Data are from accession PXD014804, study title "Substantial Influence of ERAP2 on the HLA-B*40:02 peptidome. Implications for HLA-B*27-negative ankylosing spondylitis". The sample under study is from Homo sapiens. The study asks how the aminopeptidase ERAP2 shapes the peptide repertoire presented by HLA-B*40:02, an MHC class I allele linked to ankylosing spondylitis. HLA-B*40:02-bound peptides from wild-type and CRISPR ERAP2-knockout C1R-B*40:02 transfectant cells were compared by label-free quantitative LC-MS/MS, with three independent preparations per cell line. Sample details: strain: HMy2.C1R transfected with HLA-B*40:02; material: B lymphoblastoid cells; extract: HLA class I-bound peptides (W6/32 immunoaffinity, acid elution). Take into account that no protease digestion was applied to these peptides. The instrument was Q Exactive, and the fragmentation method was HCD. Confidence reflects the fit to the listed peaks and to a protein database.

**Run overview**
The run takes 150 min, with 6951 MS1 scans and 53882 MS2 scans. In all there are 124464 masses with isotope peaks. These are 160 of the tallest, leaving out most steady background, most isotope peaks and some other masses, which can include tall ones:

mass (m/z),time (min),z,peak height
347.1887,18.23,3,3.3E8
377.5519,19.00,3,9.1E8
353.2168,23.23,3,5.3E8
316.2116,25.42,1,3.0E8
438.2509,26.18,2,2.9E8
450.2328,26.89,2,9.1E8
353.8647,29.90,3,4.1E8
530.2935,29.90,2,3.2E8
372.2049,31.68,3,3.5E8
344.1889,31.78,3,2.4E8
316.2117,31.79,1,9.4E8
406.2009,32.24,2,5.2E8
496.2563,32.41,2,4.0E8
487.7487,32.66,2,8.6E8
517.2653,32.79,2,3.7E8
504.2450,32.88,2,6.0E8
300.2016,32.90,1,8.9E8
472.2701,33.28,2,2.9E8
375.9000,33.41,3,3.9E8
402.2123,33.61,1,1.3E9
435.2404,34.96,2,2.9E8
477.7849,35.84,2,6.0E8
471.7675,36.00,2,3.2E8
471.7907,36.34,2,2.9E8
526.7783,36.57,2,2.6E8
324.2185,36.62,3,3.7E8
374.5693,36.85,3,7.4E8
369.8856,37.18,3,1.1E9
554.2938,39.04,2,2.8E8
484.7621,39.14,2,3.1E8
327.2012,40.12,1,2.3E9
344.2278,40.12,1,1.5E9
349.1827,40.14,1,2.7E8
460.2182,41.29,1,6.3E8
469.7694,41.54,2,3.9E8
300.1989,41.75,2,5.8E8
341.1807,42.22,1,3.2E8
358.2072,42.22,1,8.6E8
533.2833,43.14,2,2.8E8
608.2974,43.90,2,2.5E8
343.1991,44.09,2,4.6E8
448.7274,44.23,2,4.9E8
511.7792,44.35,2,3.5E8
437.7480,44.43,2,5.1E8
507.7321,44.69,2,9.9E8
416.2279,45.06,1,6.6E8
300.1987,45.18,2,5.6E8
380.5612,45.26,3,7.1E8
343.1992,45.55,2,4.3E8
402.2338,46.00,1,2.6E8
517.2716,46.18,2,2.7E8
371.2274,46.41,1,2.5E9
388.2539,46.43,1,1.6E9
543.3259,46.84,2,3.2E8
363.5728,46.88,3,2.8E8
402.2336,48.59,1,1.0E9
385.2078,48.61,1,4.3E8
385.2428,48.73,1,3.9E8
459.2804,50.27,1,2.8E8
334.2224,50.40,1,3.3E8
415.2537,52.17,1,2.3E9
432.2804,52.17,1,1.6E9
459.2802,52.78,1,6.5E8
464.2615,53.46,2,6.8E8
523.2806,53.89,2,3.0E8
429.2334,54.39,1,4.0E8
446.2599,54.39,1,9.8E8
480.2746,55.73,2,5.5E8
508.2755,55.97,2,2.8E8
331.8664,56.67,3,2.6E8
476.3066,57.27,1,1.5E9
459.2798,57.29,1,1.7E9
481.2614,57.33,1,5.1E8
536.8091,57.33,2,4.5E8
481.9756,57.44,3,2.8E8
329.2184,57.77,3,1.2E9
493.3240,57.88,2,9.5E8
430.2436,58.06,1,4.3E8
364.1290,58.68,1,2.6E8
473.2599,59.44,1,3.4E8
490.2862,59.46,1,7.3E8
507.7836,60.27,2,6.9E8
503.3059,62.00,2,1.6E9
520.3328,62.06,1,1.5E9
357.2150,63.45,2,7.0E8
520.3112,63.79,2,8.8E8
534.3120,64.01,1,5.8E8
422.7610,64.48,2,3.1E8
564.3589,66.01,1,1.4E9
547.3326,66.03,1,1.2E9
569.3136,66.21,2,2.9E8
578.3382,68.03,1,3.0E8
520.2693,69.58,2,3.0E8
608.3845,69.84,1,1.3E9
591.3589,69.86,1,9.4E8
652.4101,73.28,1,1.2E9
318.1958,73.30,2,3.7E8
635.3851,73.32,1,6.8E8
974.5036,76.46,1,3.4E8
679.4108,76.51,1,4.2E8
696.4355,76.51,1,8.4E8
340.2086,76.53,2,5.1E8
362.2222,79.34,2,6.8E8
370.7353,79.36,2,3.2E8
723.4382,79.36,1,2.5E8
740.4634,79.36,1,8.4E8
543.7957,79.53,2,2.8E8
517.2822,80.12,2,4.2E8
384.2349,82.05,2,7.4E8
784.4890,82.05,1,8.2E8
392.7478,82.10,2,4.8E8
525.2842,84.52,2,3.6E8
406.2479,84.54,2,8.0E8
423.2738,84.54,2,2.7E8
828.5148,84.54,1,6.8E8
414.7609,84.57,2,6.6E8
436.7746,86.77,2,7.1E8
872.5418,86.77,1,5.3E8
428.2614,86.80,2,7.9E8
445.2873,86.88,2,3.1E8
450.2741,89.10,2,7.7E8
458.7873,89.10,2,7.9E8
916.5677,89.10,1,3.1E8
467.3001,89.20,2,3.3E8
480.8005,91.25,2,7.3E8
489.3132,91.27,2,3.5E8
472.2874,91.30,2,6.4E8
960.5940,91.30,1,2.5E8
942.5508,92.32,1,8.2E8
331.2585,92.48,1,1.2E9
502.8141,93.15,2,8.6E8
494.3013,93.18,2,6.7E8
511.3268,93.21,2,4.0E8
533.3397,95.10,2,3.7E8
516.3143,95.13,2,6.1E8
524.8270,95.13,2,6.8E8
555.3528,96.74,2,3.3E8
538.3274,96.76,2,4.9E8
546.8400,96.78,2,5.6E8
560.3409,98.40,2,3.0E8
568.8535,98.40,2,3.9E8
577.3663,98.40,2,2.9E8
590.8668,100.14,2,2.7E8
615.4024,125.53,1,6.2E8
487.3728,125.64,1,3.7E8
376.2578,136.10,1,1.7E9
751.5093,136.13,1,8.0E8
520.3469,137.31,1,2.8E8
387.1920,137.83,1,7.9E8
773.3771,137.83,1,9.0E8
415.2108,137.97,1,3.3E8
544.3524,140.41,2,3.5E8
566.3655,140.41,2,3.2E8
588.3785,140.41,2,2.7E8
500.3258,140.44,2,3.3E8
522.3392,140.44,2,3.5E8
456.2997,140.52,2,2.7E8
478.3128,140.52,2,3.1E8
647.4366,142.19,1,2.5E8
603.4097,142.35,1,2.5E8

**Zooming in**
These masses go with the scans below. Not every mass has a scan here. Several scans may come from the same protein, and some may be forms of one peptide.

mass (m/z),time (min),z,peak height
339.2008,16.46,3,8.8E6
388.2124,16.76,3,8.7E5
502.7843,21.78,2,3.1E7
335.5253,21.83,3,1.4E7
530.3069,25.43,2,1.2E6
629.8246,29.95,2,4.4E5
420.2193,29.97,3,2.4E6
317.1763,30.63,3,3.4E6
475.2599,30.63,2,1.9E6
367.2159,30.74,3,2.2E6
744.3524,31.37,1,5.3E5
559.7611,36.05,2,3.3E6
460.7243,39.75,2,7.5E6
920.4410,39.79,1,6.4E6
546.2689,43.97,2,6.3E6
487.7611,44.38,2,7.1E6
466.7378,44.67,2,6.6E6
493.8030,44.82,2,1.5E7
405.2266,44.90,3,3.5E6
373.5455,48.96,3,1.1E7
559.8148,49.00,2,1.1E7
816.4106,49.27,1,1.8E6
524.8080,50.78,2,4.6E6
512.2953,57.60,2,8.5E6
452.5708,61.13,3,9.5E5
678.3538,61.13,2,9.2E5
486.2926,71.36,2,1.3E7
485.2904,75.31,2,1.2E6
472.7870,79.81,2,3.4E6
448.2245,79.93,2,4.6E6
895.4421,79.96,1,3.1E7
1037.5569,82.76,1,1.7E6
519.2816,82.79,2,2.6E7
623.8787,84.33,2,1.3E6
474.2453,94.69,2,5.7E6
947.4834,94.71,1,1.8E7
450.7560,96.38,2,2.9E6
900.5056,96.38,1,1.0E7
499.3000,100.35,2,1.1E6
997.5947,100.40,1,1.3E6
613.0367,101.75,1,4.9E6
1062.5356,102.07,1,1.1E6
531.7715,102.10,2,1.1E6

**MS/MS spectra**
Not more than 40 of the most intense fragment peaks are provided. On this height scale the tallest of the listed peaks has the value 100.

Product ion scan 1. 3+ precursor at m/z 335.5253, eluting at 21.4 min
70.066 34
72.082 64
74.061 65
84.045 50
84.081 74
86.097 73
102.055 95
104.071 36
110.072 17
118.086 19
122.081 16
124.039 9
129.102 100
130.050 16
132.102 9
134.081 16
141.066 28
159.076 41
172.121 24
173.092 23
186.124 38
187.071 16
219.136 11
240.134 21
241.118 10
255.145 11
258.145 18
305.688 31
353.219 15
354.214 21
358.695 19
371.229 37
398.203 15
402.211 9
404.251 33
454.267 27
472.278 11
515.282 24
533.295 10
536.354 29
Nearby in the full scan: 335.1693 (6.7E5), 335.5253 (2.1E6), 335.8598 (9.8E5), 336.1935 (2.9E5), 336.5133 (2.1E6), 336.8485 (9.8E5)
Peak identities: [(102.055, "Imm-E"), (84.081, "Imm-K-NH3"), (86.097, "Imm-L/I"), (74.061, "Imm-T"), (72.082, "Imm-V"), (84.045, "Imm-E-H2O"), (371.229, "b3"), (404.251, "y4"), (454.267, "b4-H2O"), (515.282, "y5-H2O"), (240.134, "b2-H2O"), (118.086, "y1"), (258.145, "b2"), (353.219, "b3-H2O"), (472.278, "b4"), (219.136, "y2"), (533.295, "y5"), (241.118, "b2-NH3")]
Best hit: KEITEGKTV - almost certain
Source protein: Uridine-cytidine kinase 2 (UCK2, Q9BZX2)

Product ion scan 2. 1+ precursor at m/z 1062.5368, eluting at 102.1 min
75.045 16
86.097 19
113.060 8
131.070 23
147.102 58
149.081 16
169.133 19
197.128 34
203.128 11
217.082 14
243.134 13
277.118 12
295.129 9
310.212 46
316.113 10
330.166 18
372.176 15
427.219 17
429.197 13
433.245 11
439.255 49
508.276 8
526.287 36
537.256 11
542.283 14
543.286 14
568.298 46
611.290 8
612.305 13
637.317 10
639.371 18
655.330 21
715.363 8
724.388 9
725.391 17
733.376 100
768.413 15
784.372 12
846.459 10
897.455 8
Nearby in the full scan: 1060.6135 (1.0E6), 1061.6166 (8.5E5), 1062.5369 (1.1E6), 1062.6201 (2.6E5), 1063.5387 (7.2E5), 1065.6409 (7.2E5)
Peak identities: [(733.376, "y6"), (439.255, "int. EIPV"), (568.298, "int. PVLEE"), (310.212, "int. IPV"), (526.287, "b5"), (86.097, "Imm-L/I"), (330.166, "b3"), (639.371, "b6"), (427.219, "b4"), (768.413, "b7"), (372.176, "int. LEE"), (217.082, "b2"), (277.118, "y2-H2O"), (537.256, "y4"), (846.459, "y7"), (295.129, "y2"), (508.276, "b5-H2O"), (715.363, "y6-H2O"), (897.455, "b8")]
Best hit: SEIPVLEEF - almost certain
Source protein: DNA polymerase epsilon catalytic subunit A (POLE, Q07864)

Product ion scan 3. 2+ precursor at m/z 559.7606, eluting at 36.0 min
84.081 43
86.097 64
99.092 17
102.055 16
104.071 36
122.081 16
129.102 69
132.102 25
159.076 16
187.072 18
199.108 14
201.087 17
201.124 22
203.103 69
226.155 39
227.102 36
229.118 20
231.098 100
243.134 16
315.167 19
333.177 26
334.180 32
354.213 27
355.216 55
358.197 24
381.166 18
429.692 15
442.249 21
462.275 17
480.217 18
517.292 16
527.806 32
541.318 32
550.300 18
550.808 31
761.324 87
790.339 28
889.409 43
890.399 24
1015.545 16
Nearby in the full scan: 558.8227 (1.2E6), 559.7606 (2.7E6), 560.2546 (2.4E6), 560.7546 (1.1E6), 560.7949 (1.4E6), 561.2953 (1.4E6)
Peak identities: [(761.324, "b6"), (86.097, "Imm-L/I"), (132.102, "y1"), (890.399, "y7"), (358.197, "y3"), (201.124, "a2"), (229.118, "b2"), (381.166, "b6²⁺"), (102.055, "Imm-E"), (243.134, "y2-H2O"), (429.692, "b7²⁺")]
Best hit: VEM(ox)RDNPEL - more likely than not
Source protein: DNA polymerase kappa (POLK, Q9UBT6), if the peptide is right

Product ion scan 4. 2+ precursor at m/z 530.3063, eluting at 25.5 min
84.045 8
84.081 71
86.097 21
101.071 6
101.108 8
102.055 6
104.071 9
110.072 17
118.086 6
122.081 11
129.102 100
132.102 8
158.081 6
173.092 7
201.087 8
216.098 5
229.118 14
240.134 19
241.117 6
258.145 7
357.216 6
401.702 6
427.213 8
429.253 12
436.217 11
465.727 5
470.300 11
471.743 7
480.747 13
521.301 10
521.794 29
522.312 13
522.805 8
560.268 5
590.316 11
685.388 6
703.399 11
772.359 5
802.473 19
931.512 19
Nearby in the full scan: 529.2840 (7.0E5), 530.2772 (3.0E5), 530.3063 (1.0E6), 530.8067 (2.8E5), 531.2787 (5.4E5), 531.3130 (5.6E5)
Peak identities: [(84.081, "Imm-K-NH3"), (521.794, "parent-NH3²⁺"), (86.097, "Imm-L/I"), (931.512, "y8"), (802.473, "y7"), (240.134, "b2-H2O"), (229.118, "y2-H2O"), (590.316, "y5"), (703.399, "y6"), (470.300, "b4"), (521.301, "parent-H2O²⁺"), (101.108, "a1"), (84.045, "Imm-E-H2O"), (258.145, "b2"), (241.117, "b2-NH3"), (101.071, "Imm-Q"), (102.055, "Imm-E"), (357.216, "b3"), (118.086, "y1"), (685.388, "y6-H2O")]
Best hit: KEVIKSQEV - almost certain
Source protein: TNF receptor-associated factor 5 (TRAF5, O00463)

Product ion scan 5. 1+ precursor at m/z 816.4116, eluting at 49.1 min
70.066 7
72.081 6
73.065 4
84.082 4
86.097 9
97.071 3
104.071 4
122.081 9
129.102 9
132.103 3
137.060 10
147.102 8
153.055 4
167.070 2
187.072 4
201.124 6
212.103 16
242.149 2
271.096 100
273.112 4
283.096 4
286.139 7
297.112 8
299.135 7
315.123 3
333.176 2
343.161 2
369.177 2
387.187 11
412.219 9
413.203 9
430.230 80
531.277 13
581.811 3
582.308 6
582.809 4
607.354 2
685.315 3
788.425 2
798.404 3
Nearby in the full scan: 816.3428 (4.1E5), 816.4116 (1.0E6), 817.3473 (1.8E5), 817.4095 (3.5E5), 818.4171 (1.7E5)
Peak identities: [(430.230, "y4"), (212.103, "int. PN"), (531.277, "y5"), (387.187, "b4"), (412.219, "y4-H2O"), (413.203, "y4-NH3"), (86.097, "Imm-L/I"), (299.135, "int. PNS"), (70.066, "Imm-P"), (286.139, "b3"), (72.081, "Imm-V"), (201.124, "y2-H2O"), (187.072, "b2"), (132.103, "y1"), (685.315, "b7"), (798.404, "parent-H2O"), (369.177, "b4-H2O"), (333.176, "y3")]
Best hit: GEVTPNSL - almost certain
Source protein: Ankyrin repeat and KH domain-containing protein 1 (ANKHD1, Q8IWZ3)

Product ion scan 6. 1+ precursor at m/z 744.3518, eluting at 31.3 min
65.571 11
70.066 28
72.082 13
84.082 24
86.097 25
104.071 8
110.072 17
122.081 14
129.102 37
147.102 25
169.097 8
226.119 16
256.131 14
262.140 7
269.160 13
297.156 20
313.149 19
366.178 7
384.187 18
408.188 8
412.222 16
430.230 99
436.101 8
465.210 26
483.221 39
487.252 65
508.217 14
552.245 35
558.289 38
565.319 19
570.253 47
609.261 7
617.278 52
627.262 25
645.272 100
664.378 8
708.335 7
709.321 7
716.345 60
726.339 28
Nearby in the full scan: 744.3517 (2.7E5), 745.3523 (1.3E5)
Peak identities: [(430.230, "y5"), (487.252, "y6"), (570.253, "b7"), (483.221, "b6"), (558.289, "y7"), (552.245, "b7-H2O"), (70.066, "Imm-P"), (726.339, "parent-H2O"), (465.210, "b6-H2O"), (297.156, "int. AGPA"), (313.149, "int. GPAS"), (412.222, "y5-H2O"), (226.119, "int. AGP"), (256.131, "int. PAS"), (72.082, "Imm-V"), (169.097, "int. PA"), (262.140, "y3"), (609.261, "b8-H2O")]
Best hit: GEAGPASGV - almost certain
Source protein: Ankyrin repeat and KH domain-containing protein 1 (ANKHD1, Q8IWZ3)

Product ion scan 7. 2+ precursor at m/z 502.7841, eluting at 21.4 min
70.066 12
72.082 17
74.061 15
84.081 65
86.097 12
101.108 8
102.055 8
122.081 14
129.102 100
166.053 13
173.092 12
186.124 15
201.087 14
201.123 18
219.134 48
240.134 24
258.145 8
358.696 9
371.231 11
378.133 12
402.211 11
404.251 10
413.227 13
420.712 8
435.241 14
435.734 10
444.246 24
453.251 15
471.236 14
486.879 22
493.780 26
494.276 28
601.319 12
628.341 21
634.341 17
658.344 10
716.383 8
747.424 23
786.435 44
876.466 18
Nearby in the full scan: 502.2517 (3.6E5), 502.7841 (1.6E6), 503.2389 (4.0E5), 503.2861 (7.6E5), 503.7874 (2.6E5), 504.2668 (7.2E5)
The same neutral mass as scan 1, in a different charge state and at about the same time. Recurring here: that scan's b2, b3, y2 and y4.
Peak identities: [(84.081, "Imm-K-NH3"), (219.134, "y2"), (786.435, "b7"), (494.276, "parent-NH3²⁺"), (493.780, "parent-H2O²⁺"), (240.134, "b2-H2O"), (444.246, "b8²⁺"), (747.424, "y7"), (876.466, "y8"), (201.123, "y2-H2O"), (72.082, "Imm-V"), (634.341, "y6"), (74.061, "Imm-T"), (186.124, "int. GK"), (435.241, "b8-H2O²⁺"), (86.097, "Imm-L/I"), (601.319, "b5"), (371.231, "b3"), (435.734, "b8-NH3²⁺"), (658.344, "b6"), (404.251, "y4"), (102.055, "Imm-E"), (258.145, "b2"), (101.108, "a1")]
Best hit: KEITEGKTV - almost certain
Source protein: Uridine-cytidine kinase 2 (UCK2, Q9BZX2)

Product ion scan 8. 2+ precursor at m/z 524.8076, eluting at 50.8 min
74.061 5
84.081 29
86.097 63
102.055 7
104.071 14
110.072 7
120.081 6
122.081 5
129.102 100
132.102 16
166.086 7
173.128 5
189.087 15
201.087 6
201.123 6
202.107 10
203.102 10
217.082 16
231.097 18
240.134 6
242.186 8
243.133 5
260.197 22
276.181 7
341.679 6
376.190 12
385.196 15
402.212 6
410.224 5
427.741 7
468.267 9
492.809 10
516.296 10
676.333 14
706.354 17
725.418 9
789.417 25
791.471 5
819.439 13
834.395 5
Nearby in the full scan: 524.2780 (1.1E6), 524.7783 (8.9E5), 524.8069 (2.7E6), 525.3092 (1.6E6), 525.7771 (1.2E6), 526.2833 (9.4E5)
Peak identities: [(86.097, "Imm-L/I"), (84.081, "Imm-K-NH3"), (789.417, "b7"), (260.197, "y2"), (132.102, "y1"), (676.333, "b6"), (516.296, "parent-NH3²⁺"), (242.186, "y2-H2O"), (102.055, "Imm-E"), (240.134, "b2-H2O"), (791.471, "y7")]
Best hit: KESLSMLKL - more likely than not; else KESM(ox)AIIKL - less likely

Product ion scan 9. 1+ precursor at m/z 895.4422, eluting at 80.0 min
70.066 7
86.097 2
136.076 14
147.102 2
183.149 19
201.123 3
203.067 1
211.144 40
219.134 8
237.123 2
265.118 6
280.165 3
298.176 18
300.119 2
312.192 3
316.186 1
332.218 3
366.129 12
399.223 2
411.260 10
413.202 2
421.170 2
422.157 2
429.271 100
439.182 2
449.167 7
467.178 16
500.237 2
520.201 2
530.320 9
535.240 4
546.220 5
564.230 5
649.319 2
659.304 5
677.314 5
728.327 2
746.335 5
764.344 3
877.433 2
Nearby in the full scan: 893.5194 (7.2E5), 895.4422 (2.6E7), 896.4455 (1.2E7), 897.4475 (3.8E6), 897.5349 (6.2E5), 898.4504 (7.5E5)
Peak identities: [(429.271, "y4"), (211.144, "int. PL"), (183.149, "int. PL-CO"), (298.176, "int. PLS"), (467.178, "b4"), (136.076, "Imm-Y"), (366.129, "b3"), (411.260, "y4-H2O"), (530.320, "y5"), (219.134, "y2"), (449.167, "b4-H2O"), (70.066, "Imm-P"), (265.118, "int. YT"), (564.230, "b5"), (546.220, "b5-H2O"), (659.304, "b6-H2O"), (746.335, "b7-H2O"), (677.314, "b6"), (312.192, "int. TPL"), (201.123, "y2-H2O"), (332.218, "y3"), (764.344, "b7"), (280.165, "int. PLS-H2O"), (86.097, "Imm-L/I"), (237.123, "int. YT-CO"), (877.433, "parent-H2O"), (439.182, "a4"), (399.223, "int. TPLS"), (649.319, "a6"), (203.067, "b2")]
Best hit: SDYTPLSL - almost certain
Source protein: Ankyrin repeat and KH domain-containing protein 1 (ANKHD1, Q8IWZ3) (or a close relative)

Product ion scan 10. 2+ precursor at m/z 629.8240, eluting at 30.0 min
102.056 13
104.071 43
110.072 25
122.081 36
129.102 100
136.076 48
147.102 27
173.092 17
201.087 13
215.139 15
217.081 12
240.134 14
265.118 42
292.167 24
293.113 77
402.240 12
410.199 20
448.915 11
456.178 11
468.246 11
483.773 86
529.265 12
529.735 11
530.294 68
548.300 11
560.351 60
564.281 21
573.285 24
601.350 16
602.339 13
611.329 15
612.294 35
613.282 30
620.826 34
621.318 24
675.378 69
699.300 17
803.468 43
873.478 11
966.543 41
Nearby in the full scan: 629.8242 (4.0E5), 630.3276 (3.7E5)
Peak identities: [(483.773, "y8²⁺"), (293.113, "b2"), (675.378, "y6"), (560.351, "y5"), (136.076, "Imm-Y"), (803.468, "y7"), (265.118, "a2"), (966.543, "y8"), (620.826, "parent-H2O²⁺"), (621.318, "parent-NH3²⁺"), (292.167, "int. YK"), (564.281, "b9²⁺"), (699.300, "b5"), (102.056, "Imm-E"), (402.240, "y7²⁺"), (548.300, "y9²⁺"), (456.178, "b3")]
Best hit: YEYKDGSRKL - almost certain
Source protein: Proteasome inhibitor PI31 subunit (PSMF1, Q92530)

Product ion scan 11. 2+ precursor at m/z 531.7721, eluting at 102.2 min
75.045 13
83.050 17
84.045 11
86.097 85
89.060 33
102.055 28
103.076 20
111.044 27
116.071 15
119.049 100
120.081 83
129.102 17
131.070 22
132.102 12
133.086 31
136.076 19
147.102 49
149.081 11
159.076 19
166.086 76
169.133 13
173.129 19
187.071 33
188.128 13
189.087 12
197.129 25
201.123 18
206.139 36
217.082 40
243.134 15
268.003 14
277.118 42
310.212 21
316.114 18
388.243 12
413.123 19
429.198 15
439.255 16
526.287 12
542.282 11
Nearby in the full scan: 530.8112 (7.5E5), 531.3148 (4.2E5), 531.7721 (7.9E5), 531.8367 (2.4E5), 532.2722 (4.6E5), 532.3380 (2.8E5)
Peak identities: [(86.097, "Imm-L/I"), (120.081, "Imm-F"), (166.086, "y1"), (277.118, "y2-H2O"), (217.082, "b2"), (102.055, "Imm-E"), (310.212, "int. IPV"), (439.255, "int. EIPV"), (189.087, "a2"), (526.287, "b5"), (84.045, "Imm-E-H2O")]
Best hit: SEIPVLEEF - highly likely
Source protein: DNA polymerase epsilon catalytic subunit A (POLE, Q07864)

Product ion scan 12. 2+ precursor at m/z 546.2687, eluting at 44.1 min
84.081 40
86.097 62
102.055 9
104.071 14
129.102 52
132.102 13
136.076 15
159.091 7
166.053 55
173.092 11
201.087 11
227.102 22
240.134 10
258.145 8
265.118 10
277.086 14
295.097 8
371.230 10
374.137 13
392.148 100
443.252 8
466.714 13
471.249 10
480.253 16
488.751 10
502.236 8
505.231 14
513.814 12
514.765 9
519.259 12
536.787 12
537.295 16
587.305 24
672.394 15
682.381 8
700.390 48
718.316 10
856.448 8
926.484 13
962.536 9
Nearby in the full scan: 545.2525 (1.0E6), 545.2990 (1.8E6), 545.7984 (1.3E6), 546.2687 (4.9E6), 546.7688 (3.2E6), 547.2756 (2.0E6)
Peak identities: [(392.148, "y3"), (86.097, "Imm-L/I"), (166.053, "y1"), (700.390, "b6"), (84.081, "Imm-K-NH3"), (587.305, "b5"), (227.102, "int. PE"), (672.394, "a6"), (277.086, "y2-H2O"), (505.231, "y4"), (374.137, "y3-H2O"), (926.484, "b8"), (240.134, "b2-H2O"), (102.055, "Imm-E"), (258.145, "b2"), (682.381, "b6-H2O"), (295.097, "y2"), (443.252, "int. SEIL")]
Best hit: KESEILPEM(ox) - almost certain
Source protein: E3 ubiquitin-protein ligase RNF213 (RNF213, Q63HN8)

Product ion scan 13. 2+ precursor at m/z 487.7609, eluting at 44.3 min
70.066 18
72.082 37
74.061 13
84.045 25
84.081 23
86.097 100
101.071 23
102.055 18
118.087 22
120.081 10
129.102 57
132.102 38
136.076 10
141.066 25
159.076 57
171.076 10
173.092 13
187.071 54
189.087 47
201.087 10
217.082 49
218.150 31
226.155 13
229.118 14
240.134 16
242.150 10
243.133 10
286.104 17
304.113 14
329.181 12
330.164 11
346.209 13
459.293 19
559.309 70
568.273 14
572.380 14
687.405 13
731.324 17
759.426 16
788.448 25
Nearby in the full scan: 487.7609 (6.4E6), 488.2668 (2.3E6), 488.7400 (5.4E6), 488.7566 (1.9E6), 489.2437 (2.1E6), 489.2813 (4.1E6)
Peak identities: [(86.097, "Imm-L/I"), (159.076, "a2"), (187.071, "b2"), (218.150, "y2"), (788.448, "y7"), (84.045, "Imm-E-H2O"), (101.071, "Imm-Q"), (84.081, "Imm-K-NH3"), (459.293, "y4"), (102.055, "Imm-E"), (572.380, "y5"), (687.405, "y6"), (74.061, "Imm-T"), (346.209, "y3"), (329.181, "y3-NH3"), (330.164, "int. TDL")]
Best hit: GETDLIQKA - almost certain
Source protein: Leucine-rich PPR motif-containing protein, mitochondrial (LRPPRC, P42704)

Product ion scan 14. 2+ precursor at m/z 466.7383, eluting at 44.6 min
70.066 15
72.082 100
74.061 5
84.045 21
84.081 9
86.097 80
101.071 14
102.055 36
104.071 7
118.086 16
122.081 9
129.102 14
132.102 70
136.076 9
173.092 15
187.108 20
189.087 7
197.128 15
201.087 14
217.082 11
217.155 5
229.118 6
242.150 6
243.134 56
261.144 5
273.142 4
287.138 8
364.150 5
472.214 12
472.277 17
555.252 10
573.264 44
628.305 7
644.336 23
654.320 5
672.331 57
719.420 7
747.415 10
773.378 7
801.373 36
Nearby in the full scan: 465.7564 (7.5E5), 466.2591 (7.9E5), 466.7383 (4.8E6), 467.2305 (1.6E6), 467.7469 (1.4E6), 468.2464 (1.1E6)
Peak identities: no ion series assigned
Best hit: none found

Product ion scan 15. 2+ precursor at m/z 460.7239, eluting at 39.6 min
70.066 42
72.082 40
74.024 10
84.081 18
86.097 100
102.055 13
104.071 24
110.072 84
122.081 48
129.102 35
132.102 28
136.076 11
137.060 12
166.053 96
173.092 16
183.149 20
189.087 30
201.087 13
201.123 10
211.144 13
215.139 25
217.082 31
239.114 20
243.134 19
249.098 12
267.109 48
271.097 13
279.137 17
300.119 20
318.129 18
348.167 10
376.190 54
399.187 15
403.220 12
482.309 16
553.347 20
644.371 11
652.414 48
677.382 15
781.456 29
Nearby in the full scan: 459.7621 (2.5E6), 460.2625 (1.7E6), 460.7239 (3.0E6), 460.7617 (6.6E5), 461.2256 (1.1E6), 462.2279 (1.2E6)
Peak identities: [(86.097, "Imm-L/I"), (166.053, "y1"), (376.190, "y3"), (70.066, "Imm-P"), (72.082, "Imm-V"), (217.082, "b2"), (189.087, "a2"), (215.139, "y2-CH4SO"), (300.119, "b3-H2O"), (183.149, "int. PI-CO"), (318.129, "b3"), (279.137, "y2"), (399.187, "b4-H2O"), (102.055, "Imm-E"), (211.144, "int. PI"), (201.123, "int. TV")]
Best hit: SETVQPIM(ox) - highly likely
Source protein: COP9 signalosome complex subunit 8 (COPS8, Q99627)

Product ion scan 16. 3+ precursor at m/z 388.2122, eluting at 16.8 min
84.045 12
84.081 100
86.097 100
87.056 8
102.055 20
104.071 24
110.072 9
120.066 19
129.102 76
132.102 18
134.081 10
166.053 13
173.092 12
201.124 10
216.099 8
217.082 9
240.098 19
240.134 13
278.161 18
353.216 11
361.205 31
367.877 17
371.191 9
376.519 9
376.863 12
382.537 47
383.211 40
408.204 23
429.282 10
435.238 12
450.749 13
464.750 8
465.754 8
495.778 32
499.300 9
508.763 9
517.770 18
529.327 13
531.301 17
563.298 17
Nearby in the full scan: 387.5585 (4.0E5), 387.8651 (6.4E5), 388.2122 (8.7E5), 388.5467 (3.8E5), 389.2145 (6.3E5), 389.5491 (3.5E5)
Peak identities: [(86.097, "Imm-L/I"), (84.081, "Imm-K-NH3"), (382.537, "parent-NH3³⁺"), (102.055, "Imm-E"), (517.770, "y8²⁺"), (563.298, "y4"), (240.134, "b2-H2O"), (166.053, "y1"), (84.045, "Imm-E-H2O"), (435.238, "y3"), (508.763, "y8-H2O²⁺"), (499.300, "b8²⁺")]
Best hit: KEKDVQRLM(ox) - almost certain
Source protein: Serine/threonine-protein kinase 17A (STK17A, Q9UEE5)

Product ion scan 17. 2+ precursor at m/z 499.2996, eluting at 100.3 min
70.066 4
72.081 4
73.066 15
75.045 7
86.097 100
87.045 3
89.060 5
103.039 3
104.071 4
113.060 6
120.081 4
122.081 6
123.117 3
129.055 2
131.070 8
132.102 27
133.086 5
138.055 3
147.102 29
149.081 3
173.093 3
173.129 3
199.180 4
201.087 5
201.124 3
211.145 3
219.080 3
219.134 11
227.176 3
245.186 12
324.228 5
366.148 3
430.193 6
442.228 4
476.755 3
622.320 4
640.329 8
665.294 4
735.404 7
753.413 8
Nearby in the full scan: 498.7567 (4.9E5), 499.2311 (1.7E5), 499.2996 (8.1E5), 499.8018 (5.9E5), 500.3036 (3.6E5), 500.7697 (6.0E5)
Peak identities: [(86.097, "Imm-L/I"), (132.102, "y1"), (245.186, "y2"), (753.413, "b7"), (640.329, "b6"), (735.404, "b7-H2O"), (430.193, "b4"), (324.228, "int. PIL"), (201.087, "b2"), (70.066, "Imm-P"), (622.320, "b6-H2O"), (211.145, "int. PI"), (173.093, "a2"), (227.176, "y2-H2O")]
Best hit: AEQTPILLL - almost certain
Source protein: Leucine-rich PPR motif-containing protein, mitochondrial (LRPPRC, P42704)

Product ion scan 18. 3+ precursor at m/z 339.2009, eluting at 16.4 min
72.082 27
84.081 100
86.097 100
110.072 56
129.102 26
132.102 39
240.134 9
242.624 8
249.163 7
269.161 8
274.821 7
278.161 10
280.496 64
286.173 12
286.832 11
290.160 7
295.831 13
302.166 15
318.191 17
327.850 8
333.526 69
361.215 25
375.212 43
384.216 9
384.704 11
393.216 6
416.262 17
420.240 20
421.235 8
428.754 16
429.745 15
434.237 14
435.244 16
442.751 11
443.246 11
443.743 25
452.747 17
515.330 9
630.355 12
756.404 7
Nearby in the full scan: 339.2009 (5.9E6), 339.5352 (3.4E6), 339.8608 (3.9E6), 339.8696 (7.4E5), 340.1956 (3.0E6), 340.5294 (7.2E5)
Peak identities: [(86.097, "Imm-L/I"), (84.081, "Imm-K-NH3"), (333.526, "parent-NH3³⁺"), (132.102, "y1"), (72.082, "Imm-V"), (435.244, "y7-H2O²⁺"), (434.237, "b7-NH3²⁺"), (630.355, "y5"), (384.704, "b6-NH3²⁺"), (442.751, "b7²⁺"), (515.330, "y4"), (240.134, "b2-H2O"), (242.624, "b4-NH3²⁺"), (393.216, "b6²⁺")]
Best hit: KEKDRQVL - about even; else KEKDVQRL - less likely

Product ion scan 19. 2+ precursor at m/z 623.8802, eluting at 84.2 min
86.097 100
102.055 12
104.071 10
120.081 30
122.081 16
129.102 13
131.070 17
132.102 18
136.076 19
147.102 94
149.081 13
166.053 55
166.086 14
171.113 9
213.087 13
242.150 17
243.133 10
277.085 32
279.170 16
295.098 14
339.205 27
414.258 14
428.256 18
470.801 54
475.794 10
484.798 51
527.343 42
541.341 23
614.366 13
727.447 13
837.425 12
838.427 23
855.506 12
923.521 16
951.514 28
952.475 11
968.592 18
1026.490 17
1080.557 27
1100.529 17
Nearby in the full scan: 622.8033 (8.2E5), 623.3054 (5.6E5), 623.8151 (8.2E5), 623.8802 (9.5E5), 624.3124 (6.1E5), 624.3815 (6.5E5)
Peak identities: [(86.097, "Imm-L/I"), (484.798, "b9²⁺"), (120.081, "Imm-F"), (541.341, "b10²⁺"), (968.592, "b9"), (428.256, "b8²⁺"), (242.150, "int. LGA"), (279.170, "y2"), (166.086, "y1"), (727.447, "b6"), (614.366, "b5"), (855.506, "b8"), (102.055, "Imm-E"), (475.794, "b9-H2O²⁺")]
Best hit: RETKVLGALLF - highly likely
Source protein: Trafficking protein particle complex subunit 5 (TRAPPC5, Q8IUR0)

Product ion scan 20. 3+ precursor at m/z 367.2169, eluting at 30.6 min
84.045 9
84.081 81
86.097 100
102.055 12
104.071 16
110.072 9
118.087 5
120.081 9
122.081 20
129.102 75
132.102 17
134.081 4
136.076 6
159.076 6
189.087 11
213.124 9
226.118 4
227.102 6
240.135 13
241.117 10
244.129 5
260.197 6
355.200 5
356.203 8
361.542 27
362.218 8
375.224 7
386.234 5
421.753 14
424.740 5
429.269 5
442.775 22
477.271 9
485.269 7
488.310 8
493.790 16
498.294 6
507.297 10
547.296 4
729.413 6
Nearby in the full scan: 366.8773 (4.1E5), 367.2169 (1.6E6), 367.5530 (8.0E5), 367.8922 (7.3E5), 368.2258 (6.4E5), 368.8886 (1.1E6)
Peak identities: [(86.097, "Imm-L/I"), (84.081, "Imm-K-NH3"), (361.542, "parent-NH3³⁺"), (132.102, "y1"), (421.753, "y7²⁺"), (240.135, "b2-H2O"), (102.055, "Imm-E"), (241.117, "b2-NH3"), (477.271, "y8-H2O²⁺"), (84.045, "Imm-E-H2O"), (488.310, "y4"), (375.224, "y3"), (260.197, "y2"), (355.200, "b3")]
Best hit: KEPEKLDKL - almost certain
Source protein: Splicing factor 3B subunit 2 (SF3B2, Q13435)

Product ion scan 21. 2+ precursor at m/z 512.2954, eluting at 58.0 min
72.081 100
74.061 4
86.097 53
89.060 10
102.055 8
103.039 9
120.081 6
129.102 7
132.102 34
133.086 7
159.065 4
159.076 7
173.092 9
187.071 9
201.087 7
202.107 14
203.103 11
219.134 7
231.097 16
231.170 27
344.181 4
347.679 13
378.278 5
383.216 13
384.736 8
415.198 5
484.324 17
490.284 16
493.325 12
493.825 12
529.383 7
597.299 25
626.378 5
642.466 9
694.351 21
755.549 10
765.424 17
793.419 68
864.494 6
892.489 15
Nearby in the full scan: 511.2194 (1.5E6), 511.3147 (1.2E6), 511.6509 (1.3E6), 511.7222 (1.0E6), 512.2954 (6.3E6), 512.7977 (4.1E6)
Peak identities: [(72.081, "Imm-V"), (793.419, "b7"), (86.097, "Imm-L/I"), (132.102, "y1"), (231.170, "y2"), (597.299, "b5"), (694.351, "b6"), (765.424, "a7"), (892.489, "b8"), (347.679, "b6²⁺"), (102.055, "Imm-E"), (864.494, "a8")]
Best hit: VERPDPVVL - highly likely
Source protein: DNA polymerase epsilon catalytic subunit A (POLE, Q07864)

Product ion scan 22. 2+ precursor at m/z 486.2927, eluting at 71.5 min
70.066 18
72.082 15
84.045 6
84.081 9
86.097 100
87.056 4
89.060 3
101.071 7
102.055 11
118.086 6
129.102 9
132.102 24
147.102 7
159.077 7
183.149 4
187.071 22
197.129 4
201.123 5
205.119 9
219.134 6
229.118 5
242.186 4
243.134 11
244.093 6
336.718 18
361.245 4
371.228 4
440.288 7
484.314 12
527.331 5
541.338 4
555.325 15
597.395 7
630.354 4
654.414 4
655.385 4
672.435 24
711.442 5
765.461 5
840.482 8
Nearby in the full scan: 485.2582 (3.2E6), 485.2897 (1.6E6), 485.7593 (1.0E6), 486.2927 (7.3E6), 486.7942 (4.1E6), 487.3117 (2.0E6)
Peak identities: [(86.097, "Imm-L/I"), (132.102, "y1"), (484.314, "b4"), (102.055, "Imm-E"), (243.134, "y2-H2O"), (84.081, "Imm-K-NH3"), (840.482, "b7"), (597.395, "b5"), (84.045, "Imm-E-H2O"), (711.442, "b6"), (371.228, "b3"), (87.056, "Imm-N")]
Best hit: KELIINEI - almost certain
Source protein: Serine/threonine-protein kinase PAK 1 (PAK1, Q13153) (or a close relative)

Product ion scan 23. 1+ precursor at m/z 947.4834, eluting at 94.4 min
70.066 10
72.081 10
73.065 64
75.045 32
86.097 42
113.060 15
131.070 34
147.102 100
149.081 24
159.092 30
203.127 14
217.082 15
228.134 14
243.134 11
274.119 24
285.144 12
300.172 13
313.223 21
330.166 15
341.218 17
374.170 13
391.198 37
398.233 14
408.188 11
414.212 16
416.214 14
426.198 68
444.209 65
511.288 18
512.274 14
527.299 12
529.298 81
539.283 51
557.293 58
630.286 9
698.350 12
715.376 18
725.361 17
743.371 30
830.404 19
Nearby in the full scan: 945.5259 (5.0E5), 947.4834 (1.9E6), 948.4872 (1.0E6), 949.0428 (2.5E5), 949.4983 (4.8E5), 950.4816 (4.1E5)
Peak identities: [(529.298, "a6"), (426.198, "b5-H2O"), (444.209, "b5"), (557.293, "b6"), (539.283, "b6-H2O"), (86.097, "Imm-L/I"), (391.198, "y3"), (743.371, "b7"), (159.092, "Imm-W"), (274.119, "int. WS"), (830.404, "b8"), (715.376, "a7"), (341.218, "int. LGGI"), (725.361, "b7-H2O"), (414.212, "int. GGIW"), (330.166, "b3"), (217.082, "b2"), (416.214, "a5"), (228.134, "int. LGG"), (300.172, "int. IW"), (243.134, "int. EL"), (72.081, "Imm-V")]
Best hit: SELGGIWSV - almost certain
Source protein: COP9 signalosome complex subunit 8 (COPS8, Q99627)

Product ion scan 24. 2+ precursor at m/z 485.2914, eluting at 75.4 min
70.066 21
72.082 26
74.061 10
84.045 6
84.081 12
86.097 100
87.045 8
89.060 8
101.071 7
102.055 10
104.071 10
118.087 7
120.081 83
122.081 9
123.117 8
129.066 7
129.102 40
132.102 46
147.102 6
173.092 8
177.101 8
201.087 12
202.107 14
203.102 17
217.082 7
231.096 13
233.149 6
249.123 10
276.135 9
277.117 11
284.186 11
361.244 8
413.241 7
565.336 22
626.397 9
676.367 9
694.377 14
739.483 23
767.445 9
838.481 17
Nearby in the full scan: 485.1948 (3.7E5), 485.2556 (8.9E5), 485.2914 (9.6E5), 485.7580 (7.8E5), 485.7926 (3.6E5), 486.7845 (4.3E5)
Peak identities: [(86.097, "Imm-L/I"), (132.102, "y1"), (739.483, "y7"), (70.066, "Imm-P"), (203.102, "a2"), (838.481, "b8"), (231.096, "b2"), (74.061, "a1"), (102.055, "Imm-E"), (767.445, "b7"), (626.397, "y6"), (84.045, "Imm-E-H2O")]
Best hit: TEIRLPGAL - highly likely; else ETLLRPQL - less likely
Source protein: Proline-rich basic protein 1 (PROB1, E7EW31)

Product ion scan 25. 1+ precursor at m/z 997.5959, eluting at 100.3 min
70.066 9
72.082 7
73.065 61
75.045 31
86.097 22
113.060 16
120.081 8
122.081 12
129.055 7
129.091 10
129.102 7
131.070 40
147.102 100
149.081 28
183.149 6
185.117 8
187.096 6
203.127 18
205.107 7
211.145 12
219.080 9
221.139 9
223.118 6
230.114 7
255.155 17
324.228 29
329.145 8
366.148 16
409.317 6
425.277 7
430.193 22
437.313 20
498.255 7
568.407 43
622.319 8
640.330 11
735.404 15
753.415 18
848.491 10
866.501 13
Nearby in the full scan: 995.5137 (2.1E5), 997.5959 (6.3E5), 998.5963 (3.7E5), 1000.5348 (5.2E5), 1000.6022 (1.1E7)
The same neutral mass as scan 17, in a different charge state and at about the same time. The peaks in common include that scan's b4, b6 and b7.
Peak identities: [(568.407, "y5"), (324.228, "int. PIL"), (430.193, "b4"), (86.097, "Imm-L/I"), (437.313, "int. PILL"), (753.415, "b7"), (735.404, "b7-H2O"), (866.501, "b8"), (640.330, "b6"), (848.491, "b8-H2O"), (70.066, "Imm-P"), (329.145, "b3"), (622.319, "b6-H2O"), (425.277, "int. TPIL")]
Best hit: AEQTPILLL - almost certain
Source protein: Leucine-rich PPR motif-containing protein, mitochondrial (LRPPRC, P42704)

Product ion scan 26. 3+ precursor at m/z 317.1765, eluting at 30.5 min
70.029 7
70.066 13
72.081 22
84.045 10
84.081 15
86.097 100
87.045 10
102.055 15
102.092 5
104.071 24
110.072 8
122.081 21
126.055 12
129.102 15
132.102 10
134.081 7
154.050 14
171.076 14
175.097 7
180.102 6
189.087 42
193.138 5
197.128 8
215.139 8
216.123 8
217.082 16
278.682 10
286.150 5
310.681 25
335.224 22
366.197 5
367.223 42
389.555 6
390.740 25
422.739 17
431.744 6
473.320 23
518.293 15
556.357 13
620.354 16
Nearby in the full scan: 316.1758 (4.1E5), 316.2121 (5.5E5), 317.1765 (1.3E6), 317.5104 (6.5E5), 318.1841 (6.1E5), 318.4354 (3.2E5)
Peak identities: [(86.097, "Imm-L/I"), (367.223, "y6²⁺"), (189.087, "a2"), (310.681, "y5²⁺"), (473.320, "y4"), (335.224, "y6-CH4SO²⁺"), (422.739, "y7-H2O²⁺"), (217.082, "b2"), (620.354, "y5"), (102.055, "Imm-E"), (84.081, "Imm-K-NH3"), (556.357, "y5-CH4SO"), (132.102, "y1"), (278.682, "y5-CH4SO²⁺"), (84.045, "Imm-E-H2O"), (431.744, "y7²⁺")]
Best hit: SELM(ox)GRKL - almost certain
Source protein: RNA-binding protein 34 (RBM34, P42696)

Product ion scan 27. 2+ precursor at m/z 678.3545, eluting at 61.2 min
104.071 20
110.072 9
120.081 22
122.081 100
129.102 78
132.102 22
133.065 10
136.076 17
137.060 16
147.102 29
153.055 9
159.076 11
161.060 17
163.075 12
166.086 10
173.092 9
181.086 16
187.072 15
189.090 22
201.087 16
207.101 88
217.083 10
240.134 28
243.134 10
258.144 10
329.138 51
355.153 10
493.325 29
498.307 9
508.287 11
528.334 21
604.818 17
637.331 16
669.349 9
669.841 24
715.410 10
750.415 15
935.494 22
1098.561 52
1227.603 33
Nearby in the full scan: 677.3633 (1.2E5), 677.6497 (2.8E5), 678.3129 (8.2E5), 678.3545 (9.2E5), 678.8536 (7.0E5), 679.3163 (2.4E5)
Peak identities: [(1098.561, "y9"), (1227.603, "y10"), (240.134, "b2-H2O"), (669.841, "parent-NH3²⁺"), (935.494, "y8"), (120.081, "Imm-F"), (136.076, "Imm-Y"), (637.331, "y5"), (750.415, "y6"), (508.287, "y4"), (166.086, "y1"), (258.144, "b2"), (669.349, "parent-H2O²⁺")]
Best hit: KEYGQIESVRF - almost certain
Source protein: RNA-binding protein 34 (RBM34, P42696)

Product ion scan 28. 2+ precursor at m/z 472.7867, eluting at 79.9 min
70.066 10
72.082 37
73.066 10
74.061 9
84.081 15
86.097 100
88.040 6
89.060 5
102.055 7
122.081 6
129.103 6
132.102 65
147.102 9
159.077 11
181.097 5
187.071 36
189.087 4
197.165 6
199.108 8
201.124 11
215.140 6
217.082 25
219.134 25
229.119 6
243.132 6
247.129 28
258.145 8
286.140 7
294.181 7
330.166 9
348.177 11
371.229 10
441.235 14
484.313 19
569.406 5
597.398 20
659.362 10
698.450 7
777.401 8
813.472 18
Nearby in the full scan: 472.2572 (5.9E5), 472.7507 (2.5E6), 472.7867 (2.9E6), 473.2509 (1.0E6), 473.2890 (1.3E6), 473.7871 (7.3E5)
Peak identities: [(86.097, "Imm-L/I"), (132.102, "y1"), (247.129, "y2"), (217.082, "int. TD"), (597.398, "b5"), (484.313, "b4"), (813.472, "b7"), (84.081, "Imm-K-NH3"), (348.177, "y3"), (371.229, "b3"), (330.166, "y3-H2O"), (74.061, "Imm-T"), (258.145, "b2"), (102.055, "Imm-E"), (698.450, "b6"), (215.140, "int. IT"), (243.132, "int. EL"), (88.040, "Imm-D"), (229.119, "y2-H2O"), (569.406, "a5"), (189.087, "int. TD-CO")]
Best hit: KELLITDL - highly likely; else IEKILTDL - less likely
Source protein: CCAAT/enhancer-binding protein zeta (CEBPZ, Q03701)

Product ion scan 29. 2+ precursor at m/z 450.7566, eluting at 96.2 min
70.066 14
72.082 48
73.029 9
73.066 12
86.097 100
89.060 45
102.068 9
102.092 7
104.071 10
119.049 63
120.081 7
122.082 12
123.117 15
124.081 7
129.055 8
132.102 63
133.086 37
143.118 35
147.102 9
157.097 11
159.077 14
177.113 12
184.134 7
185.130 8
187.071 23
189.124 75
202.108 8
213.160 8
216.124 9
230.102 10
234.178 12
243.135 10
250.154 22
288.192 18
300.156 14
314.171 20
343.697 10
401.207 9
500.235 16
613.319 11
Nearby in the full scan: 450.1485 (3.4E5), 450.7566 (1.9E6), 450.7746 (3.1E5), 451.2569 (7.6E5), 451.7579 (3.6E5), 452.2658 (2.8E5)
Peak identities: [(86.097, "Imm-L/I"), (189.124, "y2"), (132.102, "y1"), (72.082, "Imm-V"), (187.071, "b2"), (314.171, "int. LEA"), (288.192, "y3"), (500.235, "b5"), (300.156, "b3"), (159.077, "a2"), (613.319, "b6"), (157.097, "int. VG"), (243.135, "int. EL"), (213.160, "int. IV"), (185.130, "int. AI")]
Best hit: GELEAIVGL - almost certain
Source protein: Eukaryotic elongation factor 2 kinase (EEF2K, O00418)

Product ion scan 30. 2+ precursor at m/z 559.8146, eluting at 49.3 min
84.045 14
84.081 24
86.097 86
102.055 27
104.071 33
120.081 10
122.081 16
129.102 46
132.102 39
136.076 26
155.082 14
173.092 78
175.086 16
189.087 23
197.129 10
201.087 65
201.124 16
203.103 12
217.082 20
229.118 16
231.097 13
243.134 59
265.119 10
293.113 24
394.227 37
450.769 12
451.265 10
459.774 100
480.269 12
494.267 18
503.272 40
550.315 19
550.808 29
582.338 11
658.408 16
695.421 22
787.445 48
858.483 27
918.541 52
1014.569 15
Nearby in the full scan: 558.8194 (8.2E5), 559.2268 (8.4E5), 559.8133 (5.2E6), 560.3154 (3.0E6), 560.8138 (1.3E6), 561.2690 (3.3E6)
Peak identities: [(459.774, "y7²⁺"), (86.097, "Imm-L/I"), (173.092, "a2"), (201.087, "b2"), (243.134, "y2-H2O"), (918.541, "y7"), (787.445, "int. PRKIYE"), (132.102, "y1"), (550.808, "parent-H2O²⁺"), (102.055, "Imm-E"), (858.483, "b7"), (136.076, "Imm-Y"), (84.081, "Imm-K-NH3"), (293.113, "int. YE"), (695.421, "b6"), (494.267, "b8²⁺"), (658.408, "int. PRKIY"), (84.045, "Imm-E-H2O"), (450.769, "y7-H2O²⁺"), (582.338, "b5"), (265.119, "int. YE-CO"), (451.265, "y7-NH3²⁺")]
Best hit: AEPRKIYEL - almost certain
Source protein: Chromodomain-helicase-DNA-binding protein 1-like (CHD1L, Q86WJ1)

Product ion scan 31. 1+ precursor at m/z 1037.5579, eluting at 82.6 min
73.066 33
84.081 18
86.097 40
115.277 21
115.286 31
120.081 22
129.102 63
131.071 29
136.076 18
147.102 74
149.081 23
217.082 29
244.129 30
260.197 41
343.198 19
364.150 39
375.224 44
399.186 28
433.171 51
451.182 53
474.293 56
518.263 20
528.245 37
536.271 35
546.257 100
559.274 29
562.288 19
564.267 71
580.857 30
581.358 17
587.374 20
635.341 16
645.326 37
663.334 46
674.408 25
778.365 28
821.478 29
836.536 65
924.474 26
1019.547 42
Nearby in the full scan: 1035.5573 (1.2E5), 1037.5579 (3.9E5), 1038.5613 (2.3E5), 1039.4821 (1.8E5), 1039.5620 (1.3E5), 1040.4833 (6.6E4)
Peak identities: [(546.257, "b5-H2O"), (564.267, "b5"), (474.293, "y4"), (451.182, "b4"), (433.171, "b4-H2O"), (663.334, "b6"), (375.224, "y3"), (1019.547, "parent-H2O"), (260.197, "y2"), (86.097, "Imm-L/I"), (364.150, "b3"), (645.326, "b6-H2O"), (536.271, "a5"), (244.129, "int. DK"), (217.082, "b2"), (821.478, "y7"), (778.365, "b7"), (674.408, "y6"), (120.081, "Imm-F"), (587.374, "y5"), (343.198, "int. VDK"), (84.081, "Imm-K-NH3"), (635.341, "a6")]
Best hit: SEFSLVDKL - highly likely
Source protein: E3 ubiquitin-protein ligase RNF213 (RNF213, Q63HN8)

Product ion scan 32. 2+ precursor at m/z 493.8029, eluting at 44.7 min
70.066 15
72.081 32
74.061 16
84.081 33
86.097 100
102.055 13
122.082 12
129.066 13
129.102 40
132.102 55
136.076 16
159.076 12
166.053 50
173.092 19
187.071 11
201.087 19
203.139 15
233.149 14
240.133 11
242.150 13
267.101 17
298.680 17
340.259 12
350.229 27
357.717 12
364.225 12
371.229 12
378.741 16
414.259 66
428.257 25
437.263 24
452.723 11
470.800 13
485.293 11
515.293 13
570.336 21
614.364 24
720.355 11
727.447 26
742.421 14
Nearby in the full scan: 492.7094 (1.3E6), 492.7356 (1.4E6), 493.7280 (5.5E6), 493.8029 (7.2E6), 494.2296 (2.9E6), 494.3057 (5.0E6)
Peak identities: [(86.097, "Imm-L/I"), (132.102, "y1"), (84.081, "Imm-K-NH3"), (727.447, "b6"), (428.257, "b8²⁺"), (614.364, "b5"), (298.680, "b5-H2O²⁺"), (203.139, "y2"), (102.055, "Imm-E"), (242.150, "y3-H2O"), (364.225, "b6²⁺"), (485.293, "parent-NH3²⁺")]
Best hit: KRLESLGAL - more likely than not; else RETKVLGAL - less likely

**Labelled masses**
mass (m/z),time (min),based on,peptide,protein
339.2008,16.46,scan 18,KEKDRQVL (uncertain),-
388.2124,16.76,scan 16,KEKDVQRLM(ox),STK17A
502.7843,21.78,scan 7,KEITEGKTV,UCK2
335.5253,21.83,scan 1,KEITEGKTV,UCK2
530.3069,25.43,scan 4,KEVIKSQEV,TRAF5
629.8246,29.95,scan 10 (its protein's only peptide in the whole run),YEYKDGSRKL,PSMF1 (rests on one peptide)
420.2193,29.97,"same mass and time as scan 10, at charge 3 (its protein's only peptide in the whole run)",YEYKDGSRKL,PSMF1 (rests on one peptide)
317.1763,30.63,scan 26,SELM(ox)GRKL,RBM34
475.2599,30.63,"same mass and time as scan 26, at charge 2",SELM(ox)GRKL,RBM34
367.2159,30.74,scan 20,KEPEKLDKL,SF3B2
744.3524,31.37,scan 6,GEAGPASGV,ANKHD1
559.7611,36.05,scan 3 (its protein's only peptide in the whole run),VEM(ox)RDNPEL (uncertain),"POLK, if the peptide is right (rests on one peptide)"
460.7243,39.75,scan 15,SETVQPIM(ox),COPS8
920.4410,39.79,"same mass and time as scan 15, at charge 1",SETVQPIM(ox),COPS8
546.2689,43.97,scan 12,KESEILPEM(ox),RNF213
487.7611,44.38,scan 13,GETDLIQKA,LRPPRC
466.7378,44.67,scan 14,unknown,-
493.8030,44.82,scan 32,KRLESLGAL (uncertain),-
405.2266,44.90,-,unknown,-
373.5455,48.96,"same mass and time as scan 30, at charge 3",AEPRKIYEL,CHD1L
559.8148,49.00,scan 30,AEPRKIYEL,CHD1L
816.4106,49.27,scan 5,GEVTPNSL,ANKHD1
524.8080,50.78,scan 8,KESLSMLKL (uncertain),-
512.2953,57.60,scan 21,VERPDPVVL,POLE
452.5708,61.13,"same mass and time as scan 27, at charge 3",KEYGQIESVRF,RBM34
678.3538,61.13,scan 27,KEYGQIESVRF,RBM34
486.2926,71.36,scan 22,KELIINEI,PAK1 (or a close relative)
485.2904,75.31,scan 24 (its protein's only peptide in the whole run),TEIRLPGAL,PROB1 (rests on one peptide)
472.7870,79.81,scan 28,KELLITDL,CEBPZ
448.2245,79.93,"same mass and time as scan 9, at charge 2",SDYTPLSL,ANKHD1 (or a close relative)
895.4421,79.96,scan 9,SDYTPLSL,ANKHD1 (or a close relative)
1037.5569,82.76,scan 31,SEFSLVDKL,RNF213
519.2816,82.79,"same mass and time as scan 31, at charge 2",SEFSLVDKL,RNF213
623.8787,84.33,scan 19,RETKVLGALLF,TRAPPC5
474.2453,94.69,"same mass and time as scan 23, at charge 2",SELGGIWSV,COPS8
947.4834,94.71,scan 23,SELGGIWSV,COPS8
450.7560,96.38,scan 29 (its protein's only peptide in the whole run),GELEAIVGL,EEF2K (rests on one peptide)
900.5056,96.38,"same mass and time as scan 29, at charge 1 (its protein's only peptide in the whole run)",GELEAIVGL,EEF2K (rests on one peptide)
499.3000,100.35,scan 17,AEQTPILLL,LRPPRC
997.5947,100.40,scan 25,AEQTPILLL,LRPPRC
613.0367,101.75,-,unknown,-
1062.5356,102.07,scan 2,SEIPVLEEF,POLE
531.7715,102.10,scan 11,SEIPVLEEF,POLE

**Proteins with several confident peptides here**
- Scans 2, 11 and 21: 2 peptides of DNA polymerase epsilon catalytic subunit A (POLE, Q07864). These scans cover residues 264-272 and 1598-1606 of its 2286 residues.
- Scans 5, 6 and 9: 3 peptides of Ankyrin repeat and KH domain-containing protein 1 (ANKHD1, Q8IWZ3). These scans cover residues 48-56, 1154-1161 and 1650-1657 of its 2542 residues. 1 of the peptides could also come from a close relative.
- Scans 12 and 31: 2 peptides of E3 ubiquitin-protein ligase RNF213 (RNF213, Q63HN8). These scans cover residues 1770-1778 and 5169-5177 of its 5207 residues.
- Scans 13, 17 and 25: 2 peptides of Leucine-rich PPR motif-containing protein, mitochondrial (LRPPRC, P42704). These scans cover residues 869-877 and 1281-1289 of its 1394 residues.
- Scans 15 and 23: 2 peptides of COP9 signalosome complex subunit 8 (COPS8, Q99627). These scans cover residues 69-77 and 99-106 of its 209 residues.
- Scans 26 and 27: 2 peptides of RNA-binding protein 34 (RBM34, P42696). These scans cover residues 206-216 and 350-357 of its 430 residues.